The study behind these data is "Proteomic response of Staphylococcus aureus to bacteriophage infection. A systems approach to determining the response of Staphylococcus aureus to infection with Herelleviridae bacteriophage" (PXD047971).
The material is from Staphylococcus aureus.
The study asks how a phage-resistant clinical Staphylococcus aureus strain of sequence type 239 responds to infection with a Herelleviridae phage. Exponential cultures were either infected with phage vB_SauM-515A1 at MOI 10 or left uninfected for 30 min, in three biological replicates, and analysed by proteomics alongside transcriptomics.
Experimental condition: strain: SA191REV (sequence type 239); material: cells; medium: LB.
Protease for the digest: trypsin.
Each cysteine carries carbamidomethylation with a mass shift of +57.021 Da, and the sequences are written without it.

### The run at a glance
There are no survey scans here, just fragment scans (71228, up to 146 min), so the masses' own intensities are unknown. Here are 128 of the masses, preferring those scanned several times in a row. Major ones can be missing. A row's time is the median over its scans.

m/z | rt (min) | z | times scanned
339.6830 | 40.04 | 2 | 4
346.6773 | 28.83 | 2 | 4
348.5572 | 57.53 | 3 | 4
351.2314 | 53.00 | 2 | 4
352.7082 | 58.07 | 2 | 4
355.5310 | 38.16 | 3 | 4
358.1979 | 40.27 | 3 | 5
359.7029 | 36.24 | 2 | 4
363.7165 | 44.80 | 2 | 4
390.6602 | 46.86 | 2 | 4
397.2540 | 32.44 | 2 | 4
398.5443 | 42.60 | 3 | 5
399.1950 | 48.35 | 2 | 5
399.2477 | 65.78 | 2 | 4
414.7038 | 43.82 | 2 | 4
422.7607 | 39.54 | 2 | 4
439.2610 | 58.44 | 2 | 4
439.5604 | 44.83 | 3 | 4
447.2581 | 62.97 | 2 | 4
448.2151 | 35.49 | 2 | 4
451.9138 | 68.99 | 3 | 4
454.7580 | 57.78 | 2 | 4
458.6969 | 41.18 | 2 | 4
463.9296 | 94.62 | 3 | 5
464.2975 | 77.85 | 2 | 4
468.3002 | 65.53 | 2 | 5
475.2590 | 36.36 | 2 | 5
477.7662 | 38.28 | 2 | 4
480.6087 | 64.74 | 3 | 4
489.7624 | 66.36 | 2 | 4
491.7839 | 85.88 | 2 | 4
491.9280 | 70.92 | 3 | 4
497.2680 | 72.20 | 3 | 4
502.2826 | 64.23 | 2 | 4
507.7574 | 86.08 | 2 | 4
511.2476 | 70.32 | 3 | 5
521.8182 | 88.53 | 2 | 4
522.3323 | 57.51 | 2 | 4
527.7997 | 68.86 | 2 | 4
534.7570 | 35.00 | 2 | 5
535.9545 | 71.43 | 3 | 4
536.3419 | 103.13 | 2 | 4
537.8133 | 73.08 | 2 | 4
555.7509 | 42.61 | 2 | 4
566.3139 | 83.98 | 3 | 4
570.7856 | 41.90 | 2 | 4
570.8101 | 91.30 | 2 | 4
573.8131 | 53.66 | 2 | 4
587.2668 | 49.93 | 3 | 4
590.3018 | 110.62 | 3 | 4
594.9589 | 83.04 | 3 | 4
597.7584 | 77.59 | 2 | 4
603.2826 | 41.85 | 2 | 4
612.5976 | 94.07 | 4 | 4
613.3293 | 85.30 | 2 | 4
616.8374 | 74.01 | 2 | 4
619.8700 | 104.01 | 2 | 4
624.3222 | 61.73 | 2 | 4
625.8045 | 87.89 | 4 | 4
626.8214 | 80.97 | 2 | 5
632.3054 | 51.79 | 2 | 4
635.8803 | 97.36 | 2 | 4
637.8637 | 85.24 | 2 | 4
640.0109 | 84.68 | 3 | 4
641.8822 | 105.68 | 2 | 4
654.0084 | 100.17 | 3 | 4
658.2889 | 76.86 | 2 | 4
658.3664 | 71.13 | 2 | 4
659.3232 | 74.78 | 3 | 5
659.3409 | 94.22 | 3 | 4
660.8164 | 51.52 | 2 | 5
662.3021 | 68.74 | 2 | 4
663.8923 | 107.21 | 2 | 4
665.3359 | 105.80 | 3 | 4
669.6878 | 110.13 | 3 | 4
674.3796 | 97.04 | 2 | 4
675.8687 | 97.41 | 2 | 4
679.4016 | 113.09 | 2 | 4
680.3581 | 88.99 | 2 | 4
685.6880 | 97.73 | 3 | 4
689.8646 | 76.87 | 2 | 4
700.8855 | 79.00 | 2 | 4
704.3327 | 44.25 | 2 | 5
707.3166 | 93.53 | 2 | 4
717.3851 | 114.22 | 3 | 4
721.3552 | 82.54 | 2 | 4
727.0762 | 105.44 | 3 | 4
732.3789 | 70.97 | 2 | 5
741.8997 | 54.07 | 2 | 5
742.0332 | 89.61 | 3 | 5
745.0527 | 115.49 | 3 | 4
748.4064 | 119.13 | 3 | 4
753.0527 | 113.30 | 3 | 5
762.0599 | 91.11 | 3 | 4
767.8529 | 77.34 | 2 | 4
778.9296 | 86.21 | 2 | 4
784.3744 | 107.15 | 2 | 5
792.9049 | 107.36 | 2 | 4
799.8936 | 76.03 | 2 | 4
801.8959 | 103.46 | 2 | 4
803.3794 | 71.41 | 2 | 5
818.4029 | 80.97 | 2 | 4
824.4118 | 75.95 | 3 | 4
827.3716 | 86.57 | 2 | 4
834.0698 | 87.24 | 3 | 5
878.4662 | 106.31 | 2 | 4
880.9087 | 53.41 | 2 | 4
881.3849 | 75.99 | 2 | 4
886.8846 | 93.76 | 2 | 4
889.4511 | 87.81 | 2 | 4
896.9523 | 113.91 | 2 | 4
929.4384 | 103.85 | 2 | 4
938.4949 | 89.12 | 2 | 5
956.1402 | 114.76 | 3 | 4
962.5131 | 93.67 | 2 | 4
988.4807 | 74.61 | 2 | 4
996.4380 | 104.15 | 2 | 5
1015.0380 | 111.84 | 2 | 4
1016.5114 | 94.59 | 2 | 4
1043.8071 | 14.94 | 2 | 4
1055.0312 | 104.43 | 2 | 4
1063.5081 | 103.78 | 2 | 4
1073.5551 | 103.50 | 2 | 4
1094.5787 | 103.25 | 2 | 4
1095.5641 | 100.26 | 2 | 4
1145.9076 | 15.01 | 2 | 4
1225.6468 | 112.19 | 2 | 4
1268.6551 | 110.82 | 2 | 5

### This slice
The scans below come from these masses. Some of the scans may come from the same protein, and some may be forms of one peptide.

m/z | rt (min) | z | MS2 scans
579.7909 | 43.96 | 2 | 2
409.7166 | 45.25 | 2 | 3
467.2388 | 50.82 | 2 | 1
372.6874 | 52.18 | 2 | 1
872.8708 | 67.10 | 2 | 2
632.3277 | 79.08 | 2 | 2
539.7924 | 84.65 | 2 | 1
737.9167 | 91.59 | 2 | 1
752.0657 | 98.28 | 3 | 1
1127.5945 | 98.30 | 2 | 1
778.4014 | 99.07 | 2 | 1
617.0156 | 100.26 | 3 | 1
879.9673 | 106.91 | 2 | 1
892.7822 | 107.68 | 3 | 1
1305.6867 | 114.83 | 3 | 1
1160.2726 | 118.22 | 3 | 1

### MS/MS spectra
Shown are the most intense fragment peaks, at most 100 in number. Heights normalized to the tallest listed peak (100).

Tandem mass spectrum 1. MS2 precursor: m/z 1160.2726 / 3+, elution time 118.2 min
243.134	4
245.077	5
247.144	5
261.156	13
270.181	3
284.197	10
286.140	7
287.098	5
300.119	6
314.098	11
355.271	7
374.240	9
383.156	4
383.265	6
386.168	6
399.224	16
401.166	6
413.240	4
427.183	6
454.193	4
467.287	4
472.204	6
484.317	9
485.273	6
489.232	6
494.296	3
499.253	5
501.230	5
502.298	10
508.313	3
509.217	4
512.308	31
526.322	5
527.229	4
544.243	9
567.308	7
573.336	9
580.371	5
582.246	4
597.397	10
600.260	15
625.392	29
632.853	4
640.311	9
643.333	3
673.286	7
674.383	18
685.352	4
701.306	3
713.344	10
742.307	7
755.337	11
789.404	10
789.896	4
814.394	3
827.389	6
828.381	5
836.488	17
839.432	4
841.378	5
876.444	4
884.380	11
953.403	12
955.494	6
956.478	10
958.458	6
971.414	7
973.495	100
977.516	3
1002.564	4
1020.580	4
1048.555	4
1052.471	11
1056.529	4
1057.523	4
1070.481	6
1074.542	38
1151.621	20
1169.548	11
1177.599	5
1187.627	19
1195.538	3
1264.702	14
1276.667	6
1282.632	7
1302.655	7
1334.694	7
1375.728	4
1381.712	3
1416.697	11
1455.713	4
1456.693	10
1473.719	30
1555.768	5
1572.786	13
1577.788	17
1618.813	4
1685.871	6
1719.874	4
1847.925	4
Labelled peaks: 261.156: y2 +NK | 374.240: y3 +L | 502.298: y4 +Q | 573.336: y5 +A | 674.383: y6 +T | 789.404: y7 +D | 876.444: y8 +S | 973.495: y9 +P | 1074.542: y10 +T | 1187.627: y11 +L | 1302.655: y12 +D | 1416.697: y13 +N | 1473.719: y14 +G | 1572.786: y15 +V | 1685.871: y16 +I | 284.197: b3 +ILG | 383.265: b4 +V | 512.308: b5 +E | 625.392: b6 +L | 836.488: b8 +PN | 1020.580: b10 +PS | 1151.621: b11 +M | 1264.702: b12 +I | 485.273: y4-NH3 | 1056.529: y10-H2O | 1057.523: y10-NH3 | 1455.713: y14-H2O | 1456.693: y14-NH3 | 1555.768: y15-NH3 | 977.516: y19-NH3++ | 494.296: b5-H2O | 1002.564: b10-H2O | 1577.788: b15-H2O | 355.271: a4 | 597.397: a6 | 243.134: internal EL | 245.077: internal DE | 270.181: internal LGV | 286.140: internal GVE | 287.098: internal GND | 300.119: internal PSD | 386.168: internal VGND | 399.224: internal LGVE | 401.166: internal TPSD | 472.204: internal PSDTA | 527.229: internal PNPSM | 544.243: internal PSMID | 600.260: internal PSDTAQ | 640.311: internal PNPSMI | 673.286: internal PSMIDE
Possible sequences:
- ILGVELPNPSMIDESVVIVGNDLTPSDTAQLNK (0.99)
Source protein: Phosphoenolpyruvate-protein phosphotransferase (ptsI, P51183)

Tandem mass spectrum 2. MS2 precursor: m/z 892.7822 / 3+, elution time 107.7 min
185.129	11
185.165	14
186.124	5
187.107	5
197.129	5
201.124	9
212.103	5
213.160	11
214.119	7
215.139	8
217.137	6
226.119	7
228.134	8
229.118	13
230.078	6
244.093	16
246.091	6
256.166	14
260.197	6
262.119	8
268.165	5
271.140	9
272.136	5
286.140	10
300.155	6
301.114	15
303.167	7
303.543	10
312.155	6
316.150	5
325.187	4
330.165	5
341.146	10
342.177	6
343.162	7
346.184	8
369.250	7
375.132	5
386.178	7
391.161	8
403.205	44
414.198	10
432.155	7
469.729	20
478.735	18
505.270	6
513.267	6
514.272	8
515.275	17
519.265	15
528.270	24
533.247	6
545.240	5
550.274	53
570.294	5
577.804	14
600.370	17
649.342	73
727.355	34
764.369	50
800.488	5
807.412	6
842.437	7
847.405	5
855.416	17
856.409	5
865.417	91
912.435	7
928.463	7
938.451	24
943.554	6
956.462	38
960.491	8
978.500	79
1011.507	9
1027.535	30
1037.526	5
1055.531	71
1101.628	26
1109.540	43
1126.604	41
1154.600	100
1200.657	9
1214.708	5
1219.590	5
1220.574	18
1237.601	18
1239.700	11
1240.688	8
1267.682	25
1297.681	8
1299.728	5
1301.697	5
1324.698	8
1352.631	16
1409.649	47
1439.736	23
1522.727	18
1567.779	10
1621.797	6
Labelled peaks: 346.184: y3 +GNR | 403.205: y4 +G | 550.274: y5 +F | 649.342: y6 +V | 764.369: y7 +D | 865.417: y8 +T | 978.500: y9 +L | 1109.540: y10 +M | 1237.601: y11 +Q | 1352.631: y12 +D | 1409.649: y13 +G | 1522.727: y14 +I | 1621.797: y15 +V | 246.091: b2 +MN | 515.275: b4 +IR | 727.355: b6 +PD | 855.416: b7 +Q | 956.462: b8 +T | 478.735: b8++ | 1055.531: b9 +V | 528.270: b9++ | 1154.600: b10 +V | 577.804: b10++ | 1267.682: b11 +I | 1324.698: b12 +G | 1439.736: b13 +D | 1567.779: b14 +Q | 272.136: y2-NH3 | 386.178: y4-NH3 | 533.247: y5-NH3 | 847.405: y8-H2O | 960.491: y9-H2O | 1219.590: y11-H2O | 1220.574: y11-NH3 | 938.451: b8-H2O | 469.729: b8-H2O++ | 1037.526: b9-H2O | 519.265: b9-H2O++ | 928.463: a8 | 1027.535: a9 | 1126.604: a10 | 185.165: internal VI-CO | 197.129: internal LT-H2O | 201.124: internal TV | 213.160: internal VI | 215.139: internal LT | 244.093: internal DQ | 262.119: internal FGG | 286.140: internal IGD | 301.114: internal GDQ | 312.155: internal LTD-H2O | 316.150: internal TDV | 330.165: internal LTD | 341.146: internal PDQ | 369.250: internal VVIG | 375.132: internal DQM | 414.198: internal IGDQ | 432.155: internal GDQM
Possible sequences:
- MNIRPDQTVVIGDQMLTDVFGGNR (0.99)
Source protein: Haloacid dehalogenase-like hydrolase (DQU50_04515, A0A390WHA6)
Probable co-eluting peptide: AVGNVEIPQDAFLAVLK, 2+, precursor 892.50. Ions: 228.134: b3 | 260.197: y2 | 342.177: b4 | 1101.628: y10 | 1214.708: y11

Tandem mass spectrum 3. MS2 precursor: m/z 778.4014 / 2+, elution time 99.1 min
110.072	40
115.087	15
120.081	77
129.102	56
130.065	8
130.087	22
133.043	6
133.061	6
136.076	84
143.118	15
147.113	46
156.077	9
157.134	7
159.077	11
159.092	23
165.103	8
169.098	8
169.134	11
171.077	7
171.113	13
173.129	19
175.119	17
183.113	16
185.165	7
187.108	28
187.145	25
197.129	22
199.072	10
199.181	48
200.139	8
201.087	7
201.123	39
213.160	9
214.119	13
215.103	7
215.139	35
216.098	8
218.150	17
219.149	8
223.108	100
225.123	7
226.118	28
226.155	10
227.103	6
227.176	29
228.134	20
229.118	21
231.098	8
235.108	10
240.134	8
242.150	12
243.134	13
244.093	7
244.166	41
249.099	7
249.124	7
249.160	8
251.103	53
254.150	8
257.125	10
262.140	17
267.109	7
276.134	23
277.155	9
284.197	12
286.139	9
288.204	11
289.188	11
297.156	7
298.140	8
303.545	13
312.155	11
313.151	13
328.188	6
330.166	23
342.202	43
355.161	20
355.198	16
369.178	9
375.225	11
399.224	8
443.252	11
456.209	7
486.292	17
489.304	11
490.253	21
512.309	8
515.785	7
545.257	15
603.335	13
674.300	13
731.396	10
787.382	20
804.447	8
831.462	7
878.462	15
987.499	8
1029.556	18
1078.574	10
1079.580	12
Labelled peaks: 147.113: y1 +K | 262.140: y2 +D | 375.225: y3 +L | 490.253: y4 +D | 603.335: y5 +I | 731.396: y6 +Q | 878.462: y7 +F | 1078.574: y9 +SI | 251.103: b2 +SY | 129.102: y1-H2O | 130.087: y1-NH3 | 223.108: a2 | 342.202: internal IDL | 120.081: immonium F | 136.076: immonium Y | 1079.580: y9 M+1
Possible sequences:
- SYVQSIFQIDLDK (0.99)
Source protein: Haloacid dehalogenase-like hydrolase (DQU50_04515, A0A390WHA6)

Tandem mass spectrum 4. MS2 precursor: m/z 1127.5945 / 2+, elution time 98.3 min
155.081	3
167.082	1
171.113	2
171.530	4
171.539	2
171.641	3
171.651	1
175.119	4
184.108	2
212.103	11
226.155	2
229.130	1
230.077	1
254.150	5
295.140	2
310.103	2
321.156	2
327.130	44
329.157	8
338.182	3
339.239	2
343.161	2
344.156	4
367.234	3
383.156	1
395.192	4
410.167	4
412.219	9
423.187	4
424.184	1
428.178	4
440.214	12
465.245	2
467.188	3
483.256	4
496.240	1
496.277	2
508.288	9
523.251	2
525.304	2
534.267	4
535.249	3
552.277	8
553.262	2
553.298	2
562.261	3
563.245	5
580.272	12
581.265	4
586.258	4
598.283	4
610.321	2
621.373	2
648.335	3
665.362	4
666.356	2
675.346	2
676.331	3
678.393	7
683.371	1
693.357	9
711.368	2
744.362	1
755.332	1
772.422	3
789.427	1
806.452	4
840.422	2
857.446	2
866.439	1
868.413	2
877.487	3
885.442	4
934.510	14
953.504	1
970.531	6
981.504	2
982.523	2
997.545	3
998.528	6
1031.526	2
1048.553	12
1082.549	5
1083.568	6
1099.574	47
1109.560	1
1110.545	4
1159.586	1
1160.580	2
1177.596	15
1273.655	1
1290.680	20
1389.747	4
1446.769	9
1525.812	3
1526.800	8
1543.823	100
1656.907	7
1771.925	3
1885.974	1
Labelled peaks: 175.119: y1 +R | 338.182: y2 +Y | 508.288: y4 +GL | 621.373: y5 +I | 678.393: y6 +G | 806.452: y7 +Q | 877.487: y8 +A | 934.510: y9 +G | 1048.553: y10 +N | 1177.596: y11 +E | 1290.680: y12 +I | 1389.747: y13 +V | 1446.769: y14 +G | 1543.823: y15 +P | 772.422: y15++ | 1656.907: y16 +L | 1771.925: y17 +D | 1885.974: y18 +N | 171.113: b2 +IG | 483.256: b5 +TPN | 598.283: b6 +D | 711.368: b7 +L | 321.156: y2-NH3 | 789.427: y7-NH3 | 1031.526: y10-NH3 | 1159.586: y11-H2O | 1160.580: y11-NH3 | 1273.655: y12-NH3 | 1525.812: y15-H2O | 1526.800: y15-NH3 | 254.150: b3-H2O | 465.245: b5-H2O | 580.272: b6-H2O | 693.357: b7-H2O | 683.371: a7 | 155.081: internal PG | 184.108: internal PN-CO | 212.103: internal PN | 230.077: internal ND | 327.130: internal PND | 343.161: internal NDL | 367.234: internal LPGV | 428.178: internal TPND | 440.214: internal PNDL | 496.277: internal PGVIE | 610.321: internal PGVIEN
Possible sequences:
- IGTPNDLPGVIENGAQGIGLYR (0.99)
Source protein: Phosphoenolpyruvate-protein phosphotransferase (ptsI, P51183)

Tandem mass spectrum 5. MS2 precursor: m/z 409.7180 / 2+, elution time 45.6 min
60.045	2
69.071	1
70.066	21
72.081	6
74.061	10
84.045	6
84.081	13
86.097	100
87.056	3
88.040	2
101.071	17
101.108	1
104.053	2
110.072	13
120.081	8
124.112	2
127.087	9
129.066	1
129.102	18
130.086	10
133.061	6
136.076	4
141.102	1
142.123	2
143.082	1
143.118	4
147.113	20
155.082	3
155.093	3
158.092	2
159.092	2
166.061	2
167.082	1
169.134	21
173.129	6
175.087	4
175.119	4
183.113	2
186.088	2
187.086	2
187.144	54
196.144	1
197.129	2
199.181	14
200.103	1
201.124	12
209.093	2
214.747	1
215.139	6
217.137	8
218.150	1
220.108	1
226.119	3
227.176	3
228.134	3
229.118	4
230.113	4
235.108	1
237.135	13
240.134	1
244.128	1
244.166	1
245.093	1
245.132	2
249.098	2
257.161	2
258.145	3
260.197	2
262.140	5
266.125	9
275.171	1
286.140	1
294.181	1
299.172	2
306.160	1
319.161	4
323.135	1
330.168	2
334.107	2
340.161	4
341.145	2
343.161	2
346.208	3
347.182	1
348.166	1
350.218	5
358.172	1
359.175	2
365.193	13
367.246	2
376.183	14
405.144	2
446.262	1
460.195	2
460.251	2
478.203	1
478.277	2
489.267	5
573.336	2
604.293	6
Labelled peaks: 147.113: y1 +K | 262.140: y2 +D | 319.161: y3 +G | 376.183: y4 +G | 489.267: y5 +I | 604.293: y6 +D | 215.139: b2 +TL | 330.168: b3 +D | 129.102: y1-H2O | 130.086: y1-NH3 | 244.128: y2-H2O | 358.172: y4-H2O | 197.129: b2-H2O | 74.061: a1 | 187.144: a2 | 201.124: internal LD-CO | 228.134: internal IGG | 229.118: internal LD | 286.140: internal DIG | 343.161: internal DIGG | 84.081: immonium K-NH3 | 86.097: immonium L/I | 88.040: immonium D | 101.108: immonium K
Possible sequences:
- TLDIGGDK (0.99)
Source protein: Phosphoenolpyruvate-protein phosphotransferase (ptsI, P51183)

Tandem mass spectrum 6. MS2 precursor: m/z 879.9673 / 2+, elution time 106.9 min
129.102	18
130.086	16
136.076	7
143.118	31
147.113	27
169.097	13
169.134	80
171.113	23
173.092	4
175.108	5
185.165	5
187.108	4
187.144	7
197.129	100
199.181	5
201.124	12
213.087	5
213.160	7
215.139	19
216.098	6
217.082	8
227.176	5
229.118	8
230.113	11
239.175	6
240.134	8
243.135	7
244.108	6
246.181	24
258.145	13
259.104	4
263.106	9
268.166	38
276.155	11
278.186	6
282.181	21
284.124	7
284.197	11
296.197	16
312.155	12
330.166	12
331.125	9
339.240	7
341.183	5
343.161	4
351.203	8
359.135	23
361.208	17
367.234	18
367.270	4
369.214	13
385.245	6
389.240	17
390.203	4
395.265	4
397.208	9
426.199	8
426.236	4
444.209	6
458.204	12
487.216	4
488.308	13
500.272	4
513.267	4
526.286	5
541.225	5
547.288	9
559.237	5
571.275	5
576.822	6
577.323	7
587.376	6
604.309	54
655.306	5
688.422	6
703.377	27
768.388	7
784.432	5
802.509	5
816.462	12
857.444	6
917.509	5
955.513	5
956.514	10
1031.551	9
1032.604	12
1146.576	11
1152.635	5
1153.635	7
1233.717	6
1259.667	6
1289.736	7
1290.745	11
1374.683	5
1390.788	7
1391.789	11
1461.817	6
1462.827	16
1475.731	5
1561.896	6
Labelled peaks: 147.113: y1 +K | 246.181: y2 +V | 361.208: y3 +D | 547.288: y4 +W | 604.309: y5 +G | 703.377: y6 +V | 816.462: y7 +L | 917.509: y8 +T | 1031.551: y9 +N | 1146.576: y10 +D | 1259.667: y11 +L | 1374.683: y12 +D | 1475.731: y13 +T | 171.113: b2 +GI | 284.197: b3 +I | 385.245: b4 +T | 500.272: b5 +D | 129.102: y1-H2O | 130.086: y1-NH3 | 367.234: b4-H2O | 143.118: a2 | 312.155: internal ITD-H2O | 330.166: internal ITD | 331.125: internal DNT | 343.161: internal LDN | 359.135: internal GWD | 444.209: internal LDNT | 458.204: internal VGWD
Possible sequences:
- GIITDLDNTLVGWDVK (0.99)
Source protein: Haloacid dehalogenase-like hydrolase (DQU50_04515, A0A390WHA6)
Probable co-eluting peptide: VPVATGSLTELTVVLEK, 2+, precursor 878.50. Ions: 197.129: b2 | 276.155: y2 | 296.197: b3 | 389.240: y3 | 488.308: y4 | 587.376: y5 | 688.422: y6 | 955.513: b10

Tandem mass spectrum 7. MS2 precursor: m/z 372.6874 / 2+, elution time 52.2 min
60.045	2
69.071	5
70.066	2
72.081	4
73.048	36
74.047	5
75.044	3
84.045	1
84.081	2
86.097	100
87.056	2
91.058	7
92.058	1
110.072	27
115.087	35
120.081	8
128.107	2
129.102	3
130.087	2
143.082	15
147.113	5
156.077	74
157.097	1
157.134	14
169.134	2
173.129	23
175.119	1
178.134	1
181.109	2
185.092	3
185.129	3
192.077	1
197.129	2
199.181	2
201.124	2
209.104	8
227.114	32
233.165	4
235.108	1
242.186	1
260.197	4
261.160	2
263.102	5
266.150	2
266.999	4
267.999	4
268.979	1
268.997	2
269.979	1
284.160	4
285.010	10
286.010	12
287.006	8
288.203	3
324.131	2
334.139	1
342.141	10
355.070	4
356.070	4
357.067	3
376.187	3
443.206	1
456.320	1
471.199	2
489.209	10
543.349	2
Labelled peaks: 156.077: y1 +H | 227.114: y2 +A | 342.141: y3 +D | 489.209: y4 +F | 143.082: b2 +AA | 209.104: y2-H2O | 324.131: y3-H2O | 471.199: y4-H2O | 115.087: a2 | 157.134: internal AI-CO | 185.129: internal AI | 233.165: internal IF-CO | 235.108: internal FD-CO | 261.160: internal IF | 263.102: internal FD | 334.139: internal FDA | 376.187: internal IFD | 86.097: immonium L/I | 110.072: immonium H | 120.081: immonium F
Possible sequences:
- AAIFDAH (0.95)
Source protein: Phosphoenolpyruvate-protein phosphotransferase (ptsI, P51183)

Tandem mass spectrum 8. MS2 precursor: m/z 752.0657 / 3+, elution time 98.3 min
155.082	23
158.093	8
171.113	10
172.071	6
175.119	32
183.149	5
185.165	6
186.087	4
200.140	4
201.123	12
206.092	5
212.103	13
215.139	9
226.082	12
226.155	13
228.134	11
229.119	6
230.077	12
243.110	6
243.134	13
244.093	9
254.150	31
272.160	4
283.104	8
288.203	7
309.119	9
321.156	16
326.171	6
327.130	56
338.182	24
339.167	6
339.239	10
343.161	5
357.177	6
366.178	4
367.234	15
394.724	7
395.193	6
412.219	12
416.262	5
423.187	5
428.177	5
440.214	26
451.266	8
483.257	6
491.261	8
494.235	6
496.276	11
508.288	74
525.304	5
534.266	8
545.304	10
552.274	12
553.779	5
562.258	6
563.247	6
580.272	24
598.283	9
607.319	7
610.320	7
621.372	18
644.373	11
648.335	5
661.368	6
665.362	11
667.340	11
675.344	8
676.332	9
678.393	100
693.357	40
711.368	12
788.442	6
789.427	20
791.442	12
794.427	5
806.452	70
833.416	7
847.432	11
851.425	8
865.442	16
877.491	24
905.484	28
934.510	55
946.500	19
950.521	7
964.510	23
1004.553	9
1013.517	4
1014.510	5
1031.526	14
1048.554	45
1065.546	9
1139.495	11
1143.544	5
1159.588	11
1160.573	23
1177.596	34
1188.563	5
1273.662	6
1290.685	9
Same neutral mass as scan 4, in a different charge state and at about the same time. Recurring here: that scan's y5, y6, y7, y8, y9, y10, y11 and y12.
Labelled peaks: 175.119: y1 +R | 338.182: y2 +Y | 451.266: y3 +L | 508.288: y4 +G | 621.372: y5 +I | 678.393: y6 +G | 806.452: y7 +Q | 877.491: y8 +A | 934.510: y9 +G | 1048.554: y10 +N | 1177.596: y11 +E | 1290.685: y12 +I | 171.113: b2 +IG | 272.160: b3 +T | 483.257: b5 +PN | 598.283: b6 +D | 711.368: b7 +L | 865.442: b9 +PG | 964.510: b10 +V | 158.093: y1-NH3 | 321.156: y2-NH3 | 491.261: y4-NH3 | 661.368: y6-NH3 | 789.427: y7-NH3 | 1031.526: y10-NH3 | 1159.588: y11-H2O | 1160.573: y11-NH3 | 1273.662: y12-NH3 | 254.150: b3-H2O | 580.272: b6-H2O | 693.357: b7-H2O | 847.432: b9-H2O | 946.500: b10-H2O | 155.082: internal PG | 172.071: internal NG | 186.087: internal QG | 201.123: internal DL-CO | 212.103: internal PN | 215.139: internal IE-CO | 226.082: internal EN-H2O | 228.134: internal GIG | 229.119: internal DL | 230.077: internal ND | 243.110: internal NGA | 243.134: internal IE | 244.093: internal EN | 326.171: internal DLP | 327.130: internal PND | 339.167: internal IEN-H2O | 343.161: internal NDL | 357.177: internal IEN | 367.234: internal LPGV | 428.177: internal TPND | 440.214: internal PNDL | 496.276: internal PGVIE | 610.320: internal PGVIEN
Possible sequences:
- IGTPNDLPGVIENGAQGIGLYR (0.99)
Source protein: Phosphoenolpyruvate-protein phosphotransferase (ptsI, P51183)

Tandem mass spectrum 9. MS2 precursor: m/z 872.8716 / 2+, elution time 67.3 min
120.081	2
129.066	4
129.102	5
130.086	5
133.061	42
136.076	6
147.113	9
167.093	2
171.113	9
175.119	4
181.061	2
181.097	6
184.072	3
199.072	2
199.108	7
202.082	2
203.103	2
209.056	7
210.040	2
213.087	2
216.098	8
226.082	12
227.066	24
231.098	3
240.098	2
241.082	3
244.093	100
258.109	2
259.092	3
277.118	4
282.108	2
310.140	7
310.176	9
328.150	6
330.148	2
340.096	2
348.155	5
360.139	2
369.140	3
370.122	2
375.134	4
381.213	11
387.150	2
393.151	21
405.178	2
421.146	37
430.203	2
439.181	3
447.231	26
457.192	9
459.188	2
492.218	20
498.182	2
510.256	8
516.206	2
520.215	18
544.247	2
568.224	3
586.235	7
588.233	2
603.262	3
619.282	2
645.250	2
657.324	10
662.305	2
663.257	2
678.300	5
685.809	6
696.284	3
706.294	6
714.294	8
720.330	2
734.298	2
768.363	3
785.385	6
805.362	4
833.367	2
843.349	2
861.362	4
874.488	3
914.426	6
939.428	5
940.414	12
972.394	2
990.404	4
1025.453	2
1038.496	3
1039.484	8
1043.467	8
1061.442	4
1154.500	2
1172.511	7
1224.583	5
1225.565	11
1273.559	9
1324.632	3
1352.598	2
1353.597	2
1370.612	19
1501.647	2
Labelled peaks: 147.113: y1 +K | 310.176: y2 +Y | 381.213: y3 +A | 510.256: y4 +E | 657.324: y5 +F | 785.385: y6 +Q | 914.426: y7 +E | 1043.467: y8 +E | 1172.511: y9 +E | 1273.559: y10 +T | 1370.612: y11 +P | 685.809: y11++ | 1501.647: y12 +M | 244.093: b2 +DQ | 375.134: b3 +M | 129.102: y1-H2O | 130.086: y1-NH3 | 768.363: y6-NH3 | 1025.453: y8-H2O | 1154.500: y9-H2O | 1352.598: y11-H2O | 1353.597: y11-NH3 | 226.082: b2-H2O | 227.066: b2-NH3 | 216.098: a2 | 171.113: internal PT-CO | 181.097: internal PT-H2O | 199.108: internal PT | 203.103: internal TE-CO | 213.087: internal TE-H2O | 231.098: internal TE | 240.098: internal EQ-H2O | 241.082: internal EE-H2O | 258.109: internal EQ | 259.092: internal EE | 277.118: internal FE | 310.140: internal PTE-H2O | 328.150: internal PTE | 330.148: internal MPT | 348.155: internal FEA | 360.139: internal TEE | 369.140: internal EEQ-H2O | 387.150: internal EEQ | 405.178: internal EQF | 457.192: internal PTEE | 459.188: internal MPTE | 586.235: internal PTEEE | 714.294: internal PTEEEQ | 120.081: immonium F | 136.076: immonium Y
Possible sequences:
- DQMPTEEEQFEAYK (0.99)
Source protein: Phosphoenolpyruvate-protein phosphotransferase (ptsI, P51183)

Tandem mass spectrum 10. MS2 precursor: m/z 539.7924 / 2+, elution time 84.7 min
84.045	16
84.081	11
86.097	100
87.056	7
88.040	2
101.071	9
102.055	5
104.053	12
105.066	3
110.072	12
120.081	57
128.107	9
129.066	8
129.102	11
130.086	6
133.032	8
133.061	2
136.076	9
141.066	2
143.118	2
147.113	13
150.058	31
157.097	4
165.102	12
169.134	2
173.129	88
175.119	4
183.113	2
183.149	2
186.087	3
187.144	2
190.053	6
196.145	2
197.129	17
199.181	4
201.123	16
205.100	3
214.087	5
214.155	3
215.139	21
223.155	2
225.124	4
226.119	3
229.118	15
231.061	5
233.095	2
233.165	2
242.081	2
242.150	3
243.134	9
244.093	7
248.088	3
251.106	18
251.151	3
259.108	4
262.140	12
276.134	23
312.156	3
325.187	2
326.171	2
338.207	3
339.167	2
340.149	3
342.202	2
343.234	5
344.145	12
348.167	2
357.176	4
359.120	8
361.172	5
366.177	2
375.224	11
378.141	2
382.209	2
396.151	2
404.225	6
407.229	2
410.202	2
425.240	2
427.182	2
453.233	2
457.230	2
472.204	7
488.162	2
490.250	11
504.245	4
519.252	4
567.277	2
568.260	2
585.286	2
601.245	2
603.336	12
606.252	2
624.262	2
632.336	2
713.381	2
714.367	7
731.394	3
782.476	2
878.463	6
Compared with scan 3, the neutral mass is about 477.22 Da lighter. The peaks in common include scan 3's y1, y2, y3, y4, y5, y6 and y7.
Labelled peaks: 147.113: y1 +K | 262.140: y2 +D | 375.224: y3 +L | 490.250: y4 +D | 603.336: y5 +I | 731.394: y6 +Q | 878.463: y7 +F | 201.123: b2 +SI | 129.102: y1-H2O | 130.086: y1-NH3 | 713.381: y6-H2O | 714.367: y6-NH3 | 183.113: b2-H2O | 173.129: a2 | 214.155: internal QI-CO | 229.118: internal ID | 242.150: internal QI | 276.134: internal FQ | 342.202: internal IDL | 344.145: internal DLD | 357.176: internal QID | 457.230: internal IDLD | 504.245: internal FQID | 84.045: immonium Q-NH3 | 84.081: immonium K-NH3 | 86.097: immonium L/I | 88.040: immonium D | 101.071: immonium Q | 120.081: immonium F
Possible sequences:
- SIFQIDLDK (0.99)
Source protein: Haloacid dehalogenase-like hydrolase (DQU50_04515, A0A390WHA6)

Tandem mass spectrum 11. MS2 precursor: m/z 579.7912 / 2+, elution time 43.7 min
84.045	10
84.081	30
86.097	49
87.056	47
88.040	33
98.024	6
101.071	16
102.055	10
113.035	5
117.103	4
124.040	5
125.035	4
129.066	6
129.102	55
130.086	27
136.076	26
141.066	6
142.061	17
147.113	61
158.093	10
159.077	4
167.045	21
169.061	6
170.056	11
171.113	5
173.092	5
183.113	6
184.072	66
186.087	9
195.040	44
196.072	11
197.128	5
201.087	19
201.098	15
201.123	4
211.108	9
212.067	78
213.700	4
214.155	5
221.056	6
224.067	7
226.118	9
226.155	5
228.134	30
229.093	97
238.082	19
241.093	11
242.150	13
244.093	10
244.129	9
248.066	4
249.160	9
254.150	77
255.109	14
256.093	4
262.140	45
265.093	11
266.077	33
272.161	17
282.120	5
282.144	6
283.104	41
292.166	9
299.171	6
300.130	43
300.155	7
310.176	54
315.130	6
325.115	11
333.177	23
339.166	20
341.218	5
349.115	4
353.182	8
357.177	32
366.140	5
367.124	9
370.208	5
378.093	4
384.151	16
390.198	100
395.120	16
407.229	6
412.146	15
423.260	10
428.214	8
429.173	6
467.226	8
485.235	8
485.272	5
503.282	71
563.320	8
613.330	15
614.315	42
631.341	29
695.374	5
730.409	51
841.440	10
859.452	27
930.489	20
Labelled peaks: 147.113: y1 +K | 262.140: y2 +D | 333.177: y3 +A | 390.198: y4 +G | 503.282: y5 +L | 631.341: y6 +Q | 730.409: y7 +V | 859.452: y8 +E | 930.489: y9 +A | 229.093: b2 +NN | 300.130: b3 +A | 429.173: b4 +E | 129.102: y1-H2O | 130.086: y1-NH3 | 244.129: y2-H2O | 485.272: y5-H2O | 613.330: y6-H2O | 614.315: y6-NH3 | 841.440: y8-H2O | 212.067: b2-NH3 | 282.120: b3-H2O | 283.104: b3-NH3 | 412.146: b4-NH3 | 87.056: a1 | 201.098: a2 | 129.066: internal GA | 158.093: internal NA-CO | 171.113: internal LG | 173.092: internal AE-CO | 186.087: internal NA | 201.087: internal AE | 214.155: internal QL-CO | 228.134: internal VQ | 242.150: internal QL | 244.093: internal GAD | 282.144: internal AEV-H2O | 299.171: internal QLG | 300.155: internal AEV | 315.130: internal NAE | 339.166: internal EVQ-H2O | 341.218: internal VQL | 357.177: internal EVQ | 370.208: internal QLGA | 428.214: internal AEVQ | 84.045: immonium E-H2O | 84.081: immonium K-NH3 | 86.097: immonium L/I | 88.040: immonium D | 101.071: immonium Q | 102.055: immonium E
Possible sequences:
- NNAEVQLGADK (0.99)
Source protein: Phosphoenolpyruvate-protein phosphotransferase (ptsI, P51183)

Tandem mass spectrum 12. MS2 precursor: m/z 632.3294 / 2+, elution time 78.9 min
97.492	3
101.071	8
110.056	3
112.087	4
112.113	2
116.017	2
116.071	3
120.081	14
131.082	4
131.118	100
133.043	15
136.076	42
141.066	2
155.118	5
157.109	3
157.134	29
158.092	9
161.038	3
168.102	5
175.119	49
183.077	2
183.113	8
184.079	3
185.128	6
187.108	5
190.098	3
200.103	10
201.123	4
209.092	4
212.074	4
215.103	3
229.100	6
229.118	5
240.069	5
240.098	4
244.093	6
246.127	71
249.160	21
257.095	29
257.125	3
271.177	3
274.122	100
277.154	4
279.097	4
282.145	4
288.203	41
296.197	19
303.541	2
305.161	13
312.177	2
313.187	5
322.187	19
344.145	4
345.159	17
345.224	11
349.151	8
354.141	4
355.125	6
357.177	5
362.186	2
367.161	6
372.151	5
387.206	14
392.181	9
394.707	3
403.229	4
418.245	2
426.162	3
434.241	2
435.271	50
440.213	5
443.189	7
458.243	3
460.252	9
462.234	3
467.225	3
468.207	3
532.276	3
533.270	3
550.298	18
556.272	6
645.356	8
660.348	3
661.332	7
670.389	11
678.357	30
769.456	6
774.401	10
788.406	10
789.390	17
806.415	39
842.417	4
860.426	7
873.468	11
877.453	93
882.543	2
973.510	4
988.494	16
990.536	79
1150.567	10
Labelled peaks: 175.119: y1 +R | 322.187: y2 +F | 435.271: y3 +I | 550.298: y4 +D | 678.357: y5 +Q | 806.415: y6 +Q | 877.453: y7 +A | 990.536: y8 +L | 1150.567: y9 +C | 274.122: b2 +LC | 387.206: b3 +L | 458.243: b4 +A | 157.109: y1-H2O | 158.092: y1-NH3 | 305.161: y2-NH3 | 418.245: y3-NH3 | 533.270: y4-NH3 | 660.348: y5-H2O | 661.332: y5-NH3 | 788.406: y6-H2O | 789.390: y6-NH3 | 394.707: y6-H2O++ | 860.426: y7-NH3 | 973.510: y8-NH3 | 246.127: a2 | 157.134: internal LA-CO | 185.128: internal LA | 200.103: internal AQ | 201.123: internal DI-CO | 229.118: internal DI | 244.093: internal QD | 257.125: internal QQ | 313.187: internal LAQ | 345.159: internal CLA | 357.177: internal QDI | 372.151: internal QQD | 443.189: internal AQQD | 101.071: immonium Q | 112.087: immonium R-NH3 | 120.081: immonium F | 133.043: immonium C(cam)
Possible sequences:
- LCLAQQDIFR (0.99)
Source protein: Phosphoenolpyruvate-protein phosphotransferase (ptsI, P51183)

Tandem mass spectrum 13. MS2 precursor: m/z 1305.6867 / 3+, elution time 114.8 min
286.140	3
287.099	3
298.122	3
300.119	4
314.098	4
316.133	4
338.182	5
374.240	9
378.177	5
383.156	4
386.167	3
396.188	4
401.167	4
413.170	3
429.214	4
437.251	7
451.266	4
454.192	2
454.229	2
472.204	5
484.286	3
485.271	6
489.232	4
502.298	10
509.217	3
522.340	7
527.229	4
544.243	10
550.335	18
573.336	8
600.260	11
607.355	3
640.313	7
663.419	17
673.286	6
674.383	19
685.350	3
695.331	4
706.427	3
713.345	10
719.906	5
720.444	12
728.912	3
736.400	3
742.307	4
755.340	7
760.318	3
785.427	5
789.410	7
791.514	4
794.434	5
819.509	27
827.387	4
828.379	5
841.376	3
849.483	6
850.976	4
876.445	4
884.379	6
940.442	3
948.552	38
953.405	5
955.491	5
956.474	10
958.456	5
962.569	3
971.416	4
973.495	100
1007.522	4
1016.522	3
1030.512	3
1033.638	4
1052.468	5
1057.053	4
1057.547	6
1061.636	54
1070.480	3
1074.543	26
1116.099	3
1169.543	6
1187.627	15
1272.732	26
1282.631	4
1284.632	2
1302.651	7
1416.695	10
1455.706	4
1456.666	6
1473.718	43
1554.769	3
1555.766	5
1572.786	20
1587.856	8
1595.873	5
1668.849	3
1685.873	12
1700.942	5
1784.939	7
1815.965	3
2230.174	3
Against scan 1, this peptide measures about 436.24 Da heavier. The peaks in common include scan 1's y9, y10, y11, y12, y13, y14, y15 and y16. Shifted by that mass: scan 1's b3 to 720.444 (b7 here), b4 to 819.509 (b8 here), b5 to 948.552 (b9 here), b6 to 1061.636 (b10 here), b8 to 1272.732 (b12 here).
Labelled peaks: 374.240: y3 +LNK | 502.298: y4 +Q | 573.336: y5 +A | 674.383: y6 +T | 789.410: y7 +D | 876.445: y8 +S | 973.495: y9 +P | 1074.543: y10 +T | 1187.627: y11 +L | 1302.651: y12 +D | 1416.695: y13 +N | 1473.718: y14 +G | 1572.786: y15 +V | 1685.873: y16 +I | 1784.939: y17 +V | 437.251: b4 | 550.335: b5 +I | 663.419: b6 +L | 720.444: b7 +G | 819.509: b8 +V | 948.552: b9 +E | 1061.636: b10 +L | 1272.732: b12 +PN | 728.912: b14++ +PS | 1587.856: b15 +M | 794.434: b15++ | 1700.942: b16 +I | 850.976: b16++ | 1815.965: b17 +D | 1016.522: b19++ +ES | 2230.174: b21 +VV | 484.286: y4-H2O | 485.271: y4-NH3 | 955.491: y9-H2O | 956.474: y9-NH3 | 1284.632: y12-H2O | 1455.706: y14-H2O | 1554.769: y15-H2O | 1555.766: y15-NH3 | 1668.849: y16-NH3 | 719.906: b14-H2O++ | 785.427: b15-H2O++ | 1007.522: b19-H2O++ | 1057.053: b20-H2O++ | 1057.547: b20-NH3++ | 522.340: a5 | 791.514: a8 | 1033.638: a10 | 286.140: internal GVE | 287.099: internal GND | 298.122: internal PSM-H2O | 300.119: internal PSD | 316.133: internal PSM | 338.182: internal LSH | 386.167: internal VGND | 396.188: internal PNPS | 401.167: internal TPSD | 429.214: internal PSMI | 451.266: internal LSHI | 454.229: internal ELPN | 472.204: internal PSDTA | 527.229: internal PNPSM | 544.243: internal PSMID | 600.260: internal PSDTAQ | 640.313: internal PNPSMI | 673.286: internal PSMIDE
Possible sequences:
- VLSHILGVELPNPSMIDESVVIVGNDLTPSDTAQLNK (0.99)
Source protein: Phosphoenolpyruvate-protein phosphotransferase (ptsI, P51183)

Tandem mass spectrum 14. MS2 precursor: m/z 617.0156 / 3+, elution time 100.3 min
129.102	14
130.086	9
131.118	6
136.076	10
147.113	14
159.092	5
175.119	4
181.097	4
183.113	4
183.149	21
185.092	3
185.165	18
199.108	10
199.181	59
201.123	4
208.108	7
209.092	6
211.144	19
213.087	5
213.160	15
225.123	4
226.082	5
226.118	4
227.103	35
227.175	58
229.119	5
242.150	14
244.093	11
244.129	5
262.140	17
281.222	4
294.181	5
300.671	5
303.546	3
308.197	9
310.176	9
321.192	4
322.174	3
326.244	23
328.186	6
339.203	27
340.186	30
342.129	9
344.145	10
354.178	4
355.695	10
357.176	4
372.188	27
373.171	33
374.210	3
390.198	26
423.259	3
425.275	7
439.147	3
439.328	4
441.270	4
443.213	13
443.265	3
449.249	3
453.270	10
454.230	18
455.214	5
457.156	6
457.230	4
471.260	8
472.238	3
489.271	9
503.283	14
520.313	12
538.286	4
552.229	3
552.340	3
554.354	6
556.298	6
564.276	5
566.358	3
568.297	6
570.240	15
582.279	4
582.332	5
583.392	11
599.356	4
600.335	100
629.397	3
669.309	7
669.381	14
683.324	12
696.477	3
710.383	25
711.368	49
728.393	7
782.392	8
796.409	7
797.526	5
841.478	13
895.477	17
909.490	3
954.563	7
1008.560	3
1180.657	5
Labelled peaks: 147.113: y1 +K | 262.140: y2 +D | 390.198: y3 +Q | 503.283: y4 +I | 600.335: y5 +P | 300.671: y5++ | 728.393: y6 +Q | 841.478: y7 +I | 954.563: y8 +L | 1180.657: y10 +PE | 227.175: b2 +LL | 326.244: b3 +V | 439.328: b4 +L | 554.354: b5 +D | 669.381: b6 +D | 895.477: b8 +PE | 1008.560: b9 +L | 129.102: y1-H2O | 130.086: y1-NH3 | 244.129: y2-H2O | 372.188: y3-H2O | 373.171: y3-NH3 | 710.383: y6-H2O | 711.368: y6-NH3 | 355.695: y6-H2O++ | 199.181: a2 | 183.149: internal PI-CO | 185.092: internal DP-CO | 185.165: internal LV-CO | 199.108: internal PE-CO | 201.123: internal LD-CO | 209.092: internal PE-H2O | 211.144: internal PI | 213.087: internal DP | 213.160: internal LV | 226.118: internal QP | 227.103: internal PE | 229.119: internal LD | 242.150: internal IQ | 244.093: internal QD | 322.174: internal PEL-H2O | 328.186: internal VLD | 339.203: internal IQP | 340.186: internal PEL | 342.129: internal DPE | 344.145: internal LDD | 357.176: internal IQD | 441.270: internal LVLD | 443.213: internal VLDD | 453.270: internal PELI | 454.230: internal PIQD | 455.214: internal DPEL | 457.156: internal DDPE
Possible sequences:
- LLVLDDPELIQPIQDK (0.99)
Source protein: Phosphoenolpyruvate-protein phosphotransferase (ptsI, P51183)

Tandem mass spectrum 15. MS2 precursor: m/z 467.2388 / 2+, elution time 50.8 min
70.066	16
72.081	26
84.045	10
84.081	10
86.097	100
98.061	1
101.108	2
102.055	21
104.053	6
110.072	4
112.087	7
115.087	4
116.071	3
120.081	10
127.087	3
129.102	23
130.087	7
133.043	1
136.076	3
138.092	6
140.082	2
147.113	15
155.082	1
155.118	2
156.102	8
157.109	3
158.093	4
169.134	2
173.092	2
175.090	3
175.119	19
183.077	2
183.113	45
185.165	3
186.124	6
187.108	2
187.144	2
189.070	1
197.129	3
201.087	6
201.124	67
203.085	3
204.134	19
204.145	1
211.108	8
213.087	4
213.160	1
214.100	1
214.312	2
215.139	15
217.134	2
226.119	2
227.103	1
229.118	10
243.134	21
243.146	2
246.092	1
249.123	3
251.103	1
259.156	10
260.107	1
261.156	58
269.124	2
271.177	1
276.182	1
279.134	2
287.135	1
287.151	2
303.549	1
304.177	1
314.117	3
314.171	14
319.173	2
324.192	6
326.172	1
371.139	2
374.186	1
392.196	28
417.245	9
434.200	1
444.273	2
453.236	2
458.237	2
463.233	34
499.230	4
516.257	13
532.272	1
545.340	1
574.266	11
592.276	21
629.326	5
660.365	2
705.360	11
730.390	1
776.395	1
Labelled peaks: 147.113: y1 +K | 204.134: y2 +G | 261.156: y3 +G | 392.196: y4 +M | 463.233: y5 +A | 592.276: y6 +E | 705.360: y7 +L | 229.118: b2 +EV | 129.102: y1-H2O | 130.087: y1-NH3 | 186.124: y2-H2O | 187.108: y2-NH3 | 243.146: y3-H2O | 374.186: y4-H2O | 574.266: y6-H2O | 211.108: b2-H2O | 324.192: b3-H2O | 453.236: b4-H2O | 102.055: a1 | 201.124: a2 | 458.237: p-H2O++ | 173.092: internal EA-CO | 175.090: internal AM-CO | 183.077: internal EA-H2O | 185.165: internal VL-CO | 189.070: internal MG | 201.087: internal EA | 203.085: internal AM | 213.160: internal VL | 215.139: internal LE-CO | 243.134: internal LE | 246.092: internal MGG | 260.107: internal AMG | 314.171: internal LEA | 72.081: immonium V | 84.045: immonium E-H2O | 84.081: immonium K-NH3 | 86.097: immonium L/I | 101.108: immonium K | 104.053: immonium M
Possible sequences:
- EVLEAMGGK (0.99)
Source protein: Phosphoenolpyruvate-protein phosphotransferase (ptsI, P51183)
Probable co-eluting peptide: RFPDIER, 2+, precursor 466.75. Ions: 175.119: y1 | 304.177: b2 | 417.245: y3 | 516.257: b4 | 532.272: y4 | 629.326: y5 | 776.395: y6

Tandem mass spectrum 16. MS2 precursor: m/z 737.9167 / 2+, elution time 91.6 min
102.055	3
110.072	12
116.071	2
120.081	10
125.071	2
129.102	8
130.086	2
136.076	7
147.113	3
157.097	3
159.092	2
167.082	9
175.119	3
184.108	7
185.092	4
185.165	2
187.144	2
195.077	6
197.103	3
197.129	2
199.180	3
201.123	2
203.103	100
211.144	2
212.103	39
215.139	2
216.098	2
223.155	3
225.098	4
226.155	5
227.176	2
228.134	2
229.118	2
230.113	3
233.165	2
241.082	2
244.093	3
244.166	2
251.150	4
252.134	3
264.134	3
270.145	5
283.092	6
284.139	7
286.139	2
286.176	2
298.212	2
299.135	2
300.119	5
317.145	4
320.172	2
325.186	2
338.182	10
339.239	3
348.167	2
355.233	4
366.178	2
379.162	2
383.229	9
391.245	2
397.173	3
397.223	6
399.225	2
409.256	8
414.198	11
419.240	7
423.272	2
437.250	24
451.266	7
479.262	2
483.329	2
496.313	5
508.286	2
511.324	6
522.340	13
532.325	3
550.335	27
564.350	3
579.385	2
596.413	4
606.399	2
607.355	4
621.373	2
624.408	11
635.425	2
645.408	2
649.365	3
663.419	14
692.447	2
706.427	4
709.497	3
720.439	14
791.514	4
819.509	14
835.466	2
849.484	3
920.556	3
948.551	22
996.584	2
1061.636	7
Against scan 13, this peptide measures about 2440.22 Da lighter. The peaks in common include scan 13's b4, b5, b6, b7, b8, b9 and b10.
Labelled peaks: 203.103: y2 +PS | 317.145: y3 +N | 414.198: y4 +P | 437.250: b4 | 550.335: b5 +I | 663.419: b6 +L | 720.439: b7 +G | 819.509: b8 +V | 948.551: b9 +E | 1061.636: b10 +L | 185.092: y2-H2O | 299.135: y3-H2O | 300.119: y3-NH3 | 397.173: y4-NH3 | 419.240: b4-H2O | 532.325: b5-H2O | 645.408: b6-H2O | 185.165: a2 | 409.256: a4 | 522.340: a5 | 635.425: a6 | 692.447: a7 | 791.514: a8 | 920.556: a9 | 129.102: internal GV-CO | 157.097: internal GV | 184.108: internal PN-CO | 197.103: internal SH-CO | 199.180: internal IL-CO | 201.123: internal LS | 211.144: internal LP | 212.103: internal PN | 223.155: internal HI-CO | 225.098: internal SH | 227.176: internal IL | 229.118: internal VE | 251.150: internal HI | 286.139: internal GVE | 320.172: internal LSH-H2O | 325.186: internal LPN | 338.182: internal LSH | 399.225: internal LGVE | 451.266: internal LSHI | 102.055: immonium E | 110.072: immonium H
Possible sequences:
- VLSHILGVELPNPS (0.99)
Source protein: Phosphoenolpyruvate-protein phosphotransferase (ptsI, P51183)

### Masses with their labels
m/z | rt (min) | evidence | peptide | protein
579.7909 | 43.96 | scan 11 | NNAEVQLGADK | ptsI
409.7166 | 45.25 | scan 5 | TLDIGGDK | ptsI
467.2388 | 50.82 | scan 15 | EVLEAMGGK | ptsI
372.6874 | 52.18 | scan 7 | AAIFDAH | ptsI
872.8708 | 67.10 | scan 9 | DQMPTEEEQFEAYK | ptsI
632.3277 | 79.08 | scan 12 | LCLAQQDIFR | ptsI
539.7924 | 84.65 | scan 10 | SIFQIDLDK | Haloacid dehalogenase-like hydrolase (A0A390WHA6)
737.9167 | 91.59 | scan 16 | VLSHILGVELPNPS | ptsI
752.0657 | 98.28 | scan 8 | IGTPNDLPGVIENGAQGIGLYR | ptsI
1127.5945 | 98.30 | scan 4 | IGTPNDLPGVIENGAQGIGLYR | ptsI
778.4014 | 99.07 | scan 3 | SYVQSIFQIDLDK | Haloacid dehalogenase-like hydrolase (A0A390WHA6)
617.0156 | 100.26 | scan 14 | LLVLDDPELIQPIQDK | ptsI
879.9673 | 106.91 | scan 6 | GIITDLDNTLVGWDVK | Haloacid dehalogenase-like hydrolase (A0A390WHA6)
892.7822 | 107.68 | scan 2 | MNIRPDQTVVIGDQMLTDVFGGNR | Haloacid dehalogenase-like hydrolase (A0A390WHA6)
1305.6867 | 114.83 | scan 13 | VLSHILGVELPNPSMIDESVVIVGNDLTPSDTAQLNK | ptsI
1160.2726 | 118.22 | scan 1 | ILGVELPNPSMIDESVVIVGNDLTPSDTAQLNK | ptsI

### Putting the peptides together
- Scans 1, 4, 5, 7, 8, 9, 11, 12, 13, 14, 15 and 16: 11 peptides of Phosphoenolpyruvate-protein phosphotransferase (ptsI, P51183). These scans cover residues 61-94, 139-175, 277-298, 307-329, 335-342 and 364-373 of its 572 residues.
- Scans 2, 3, 6 and 10: 4 peptides of Haloacid dehalogenase-like hydrolase (DQU50_04515, A0A390WHA6). These scans cover residues 12-24, 32-47 and 108-131 of its 175 residues.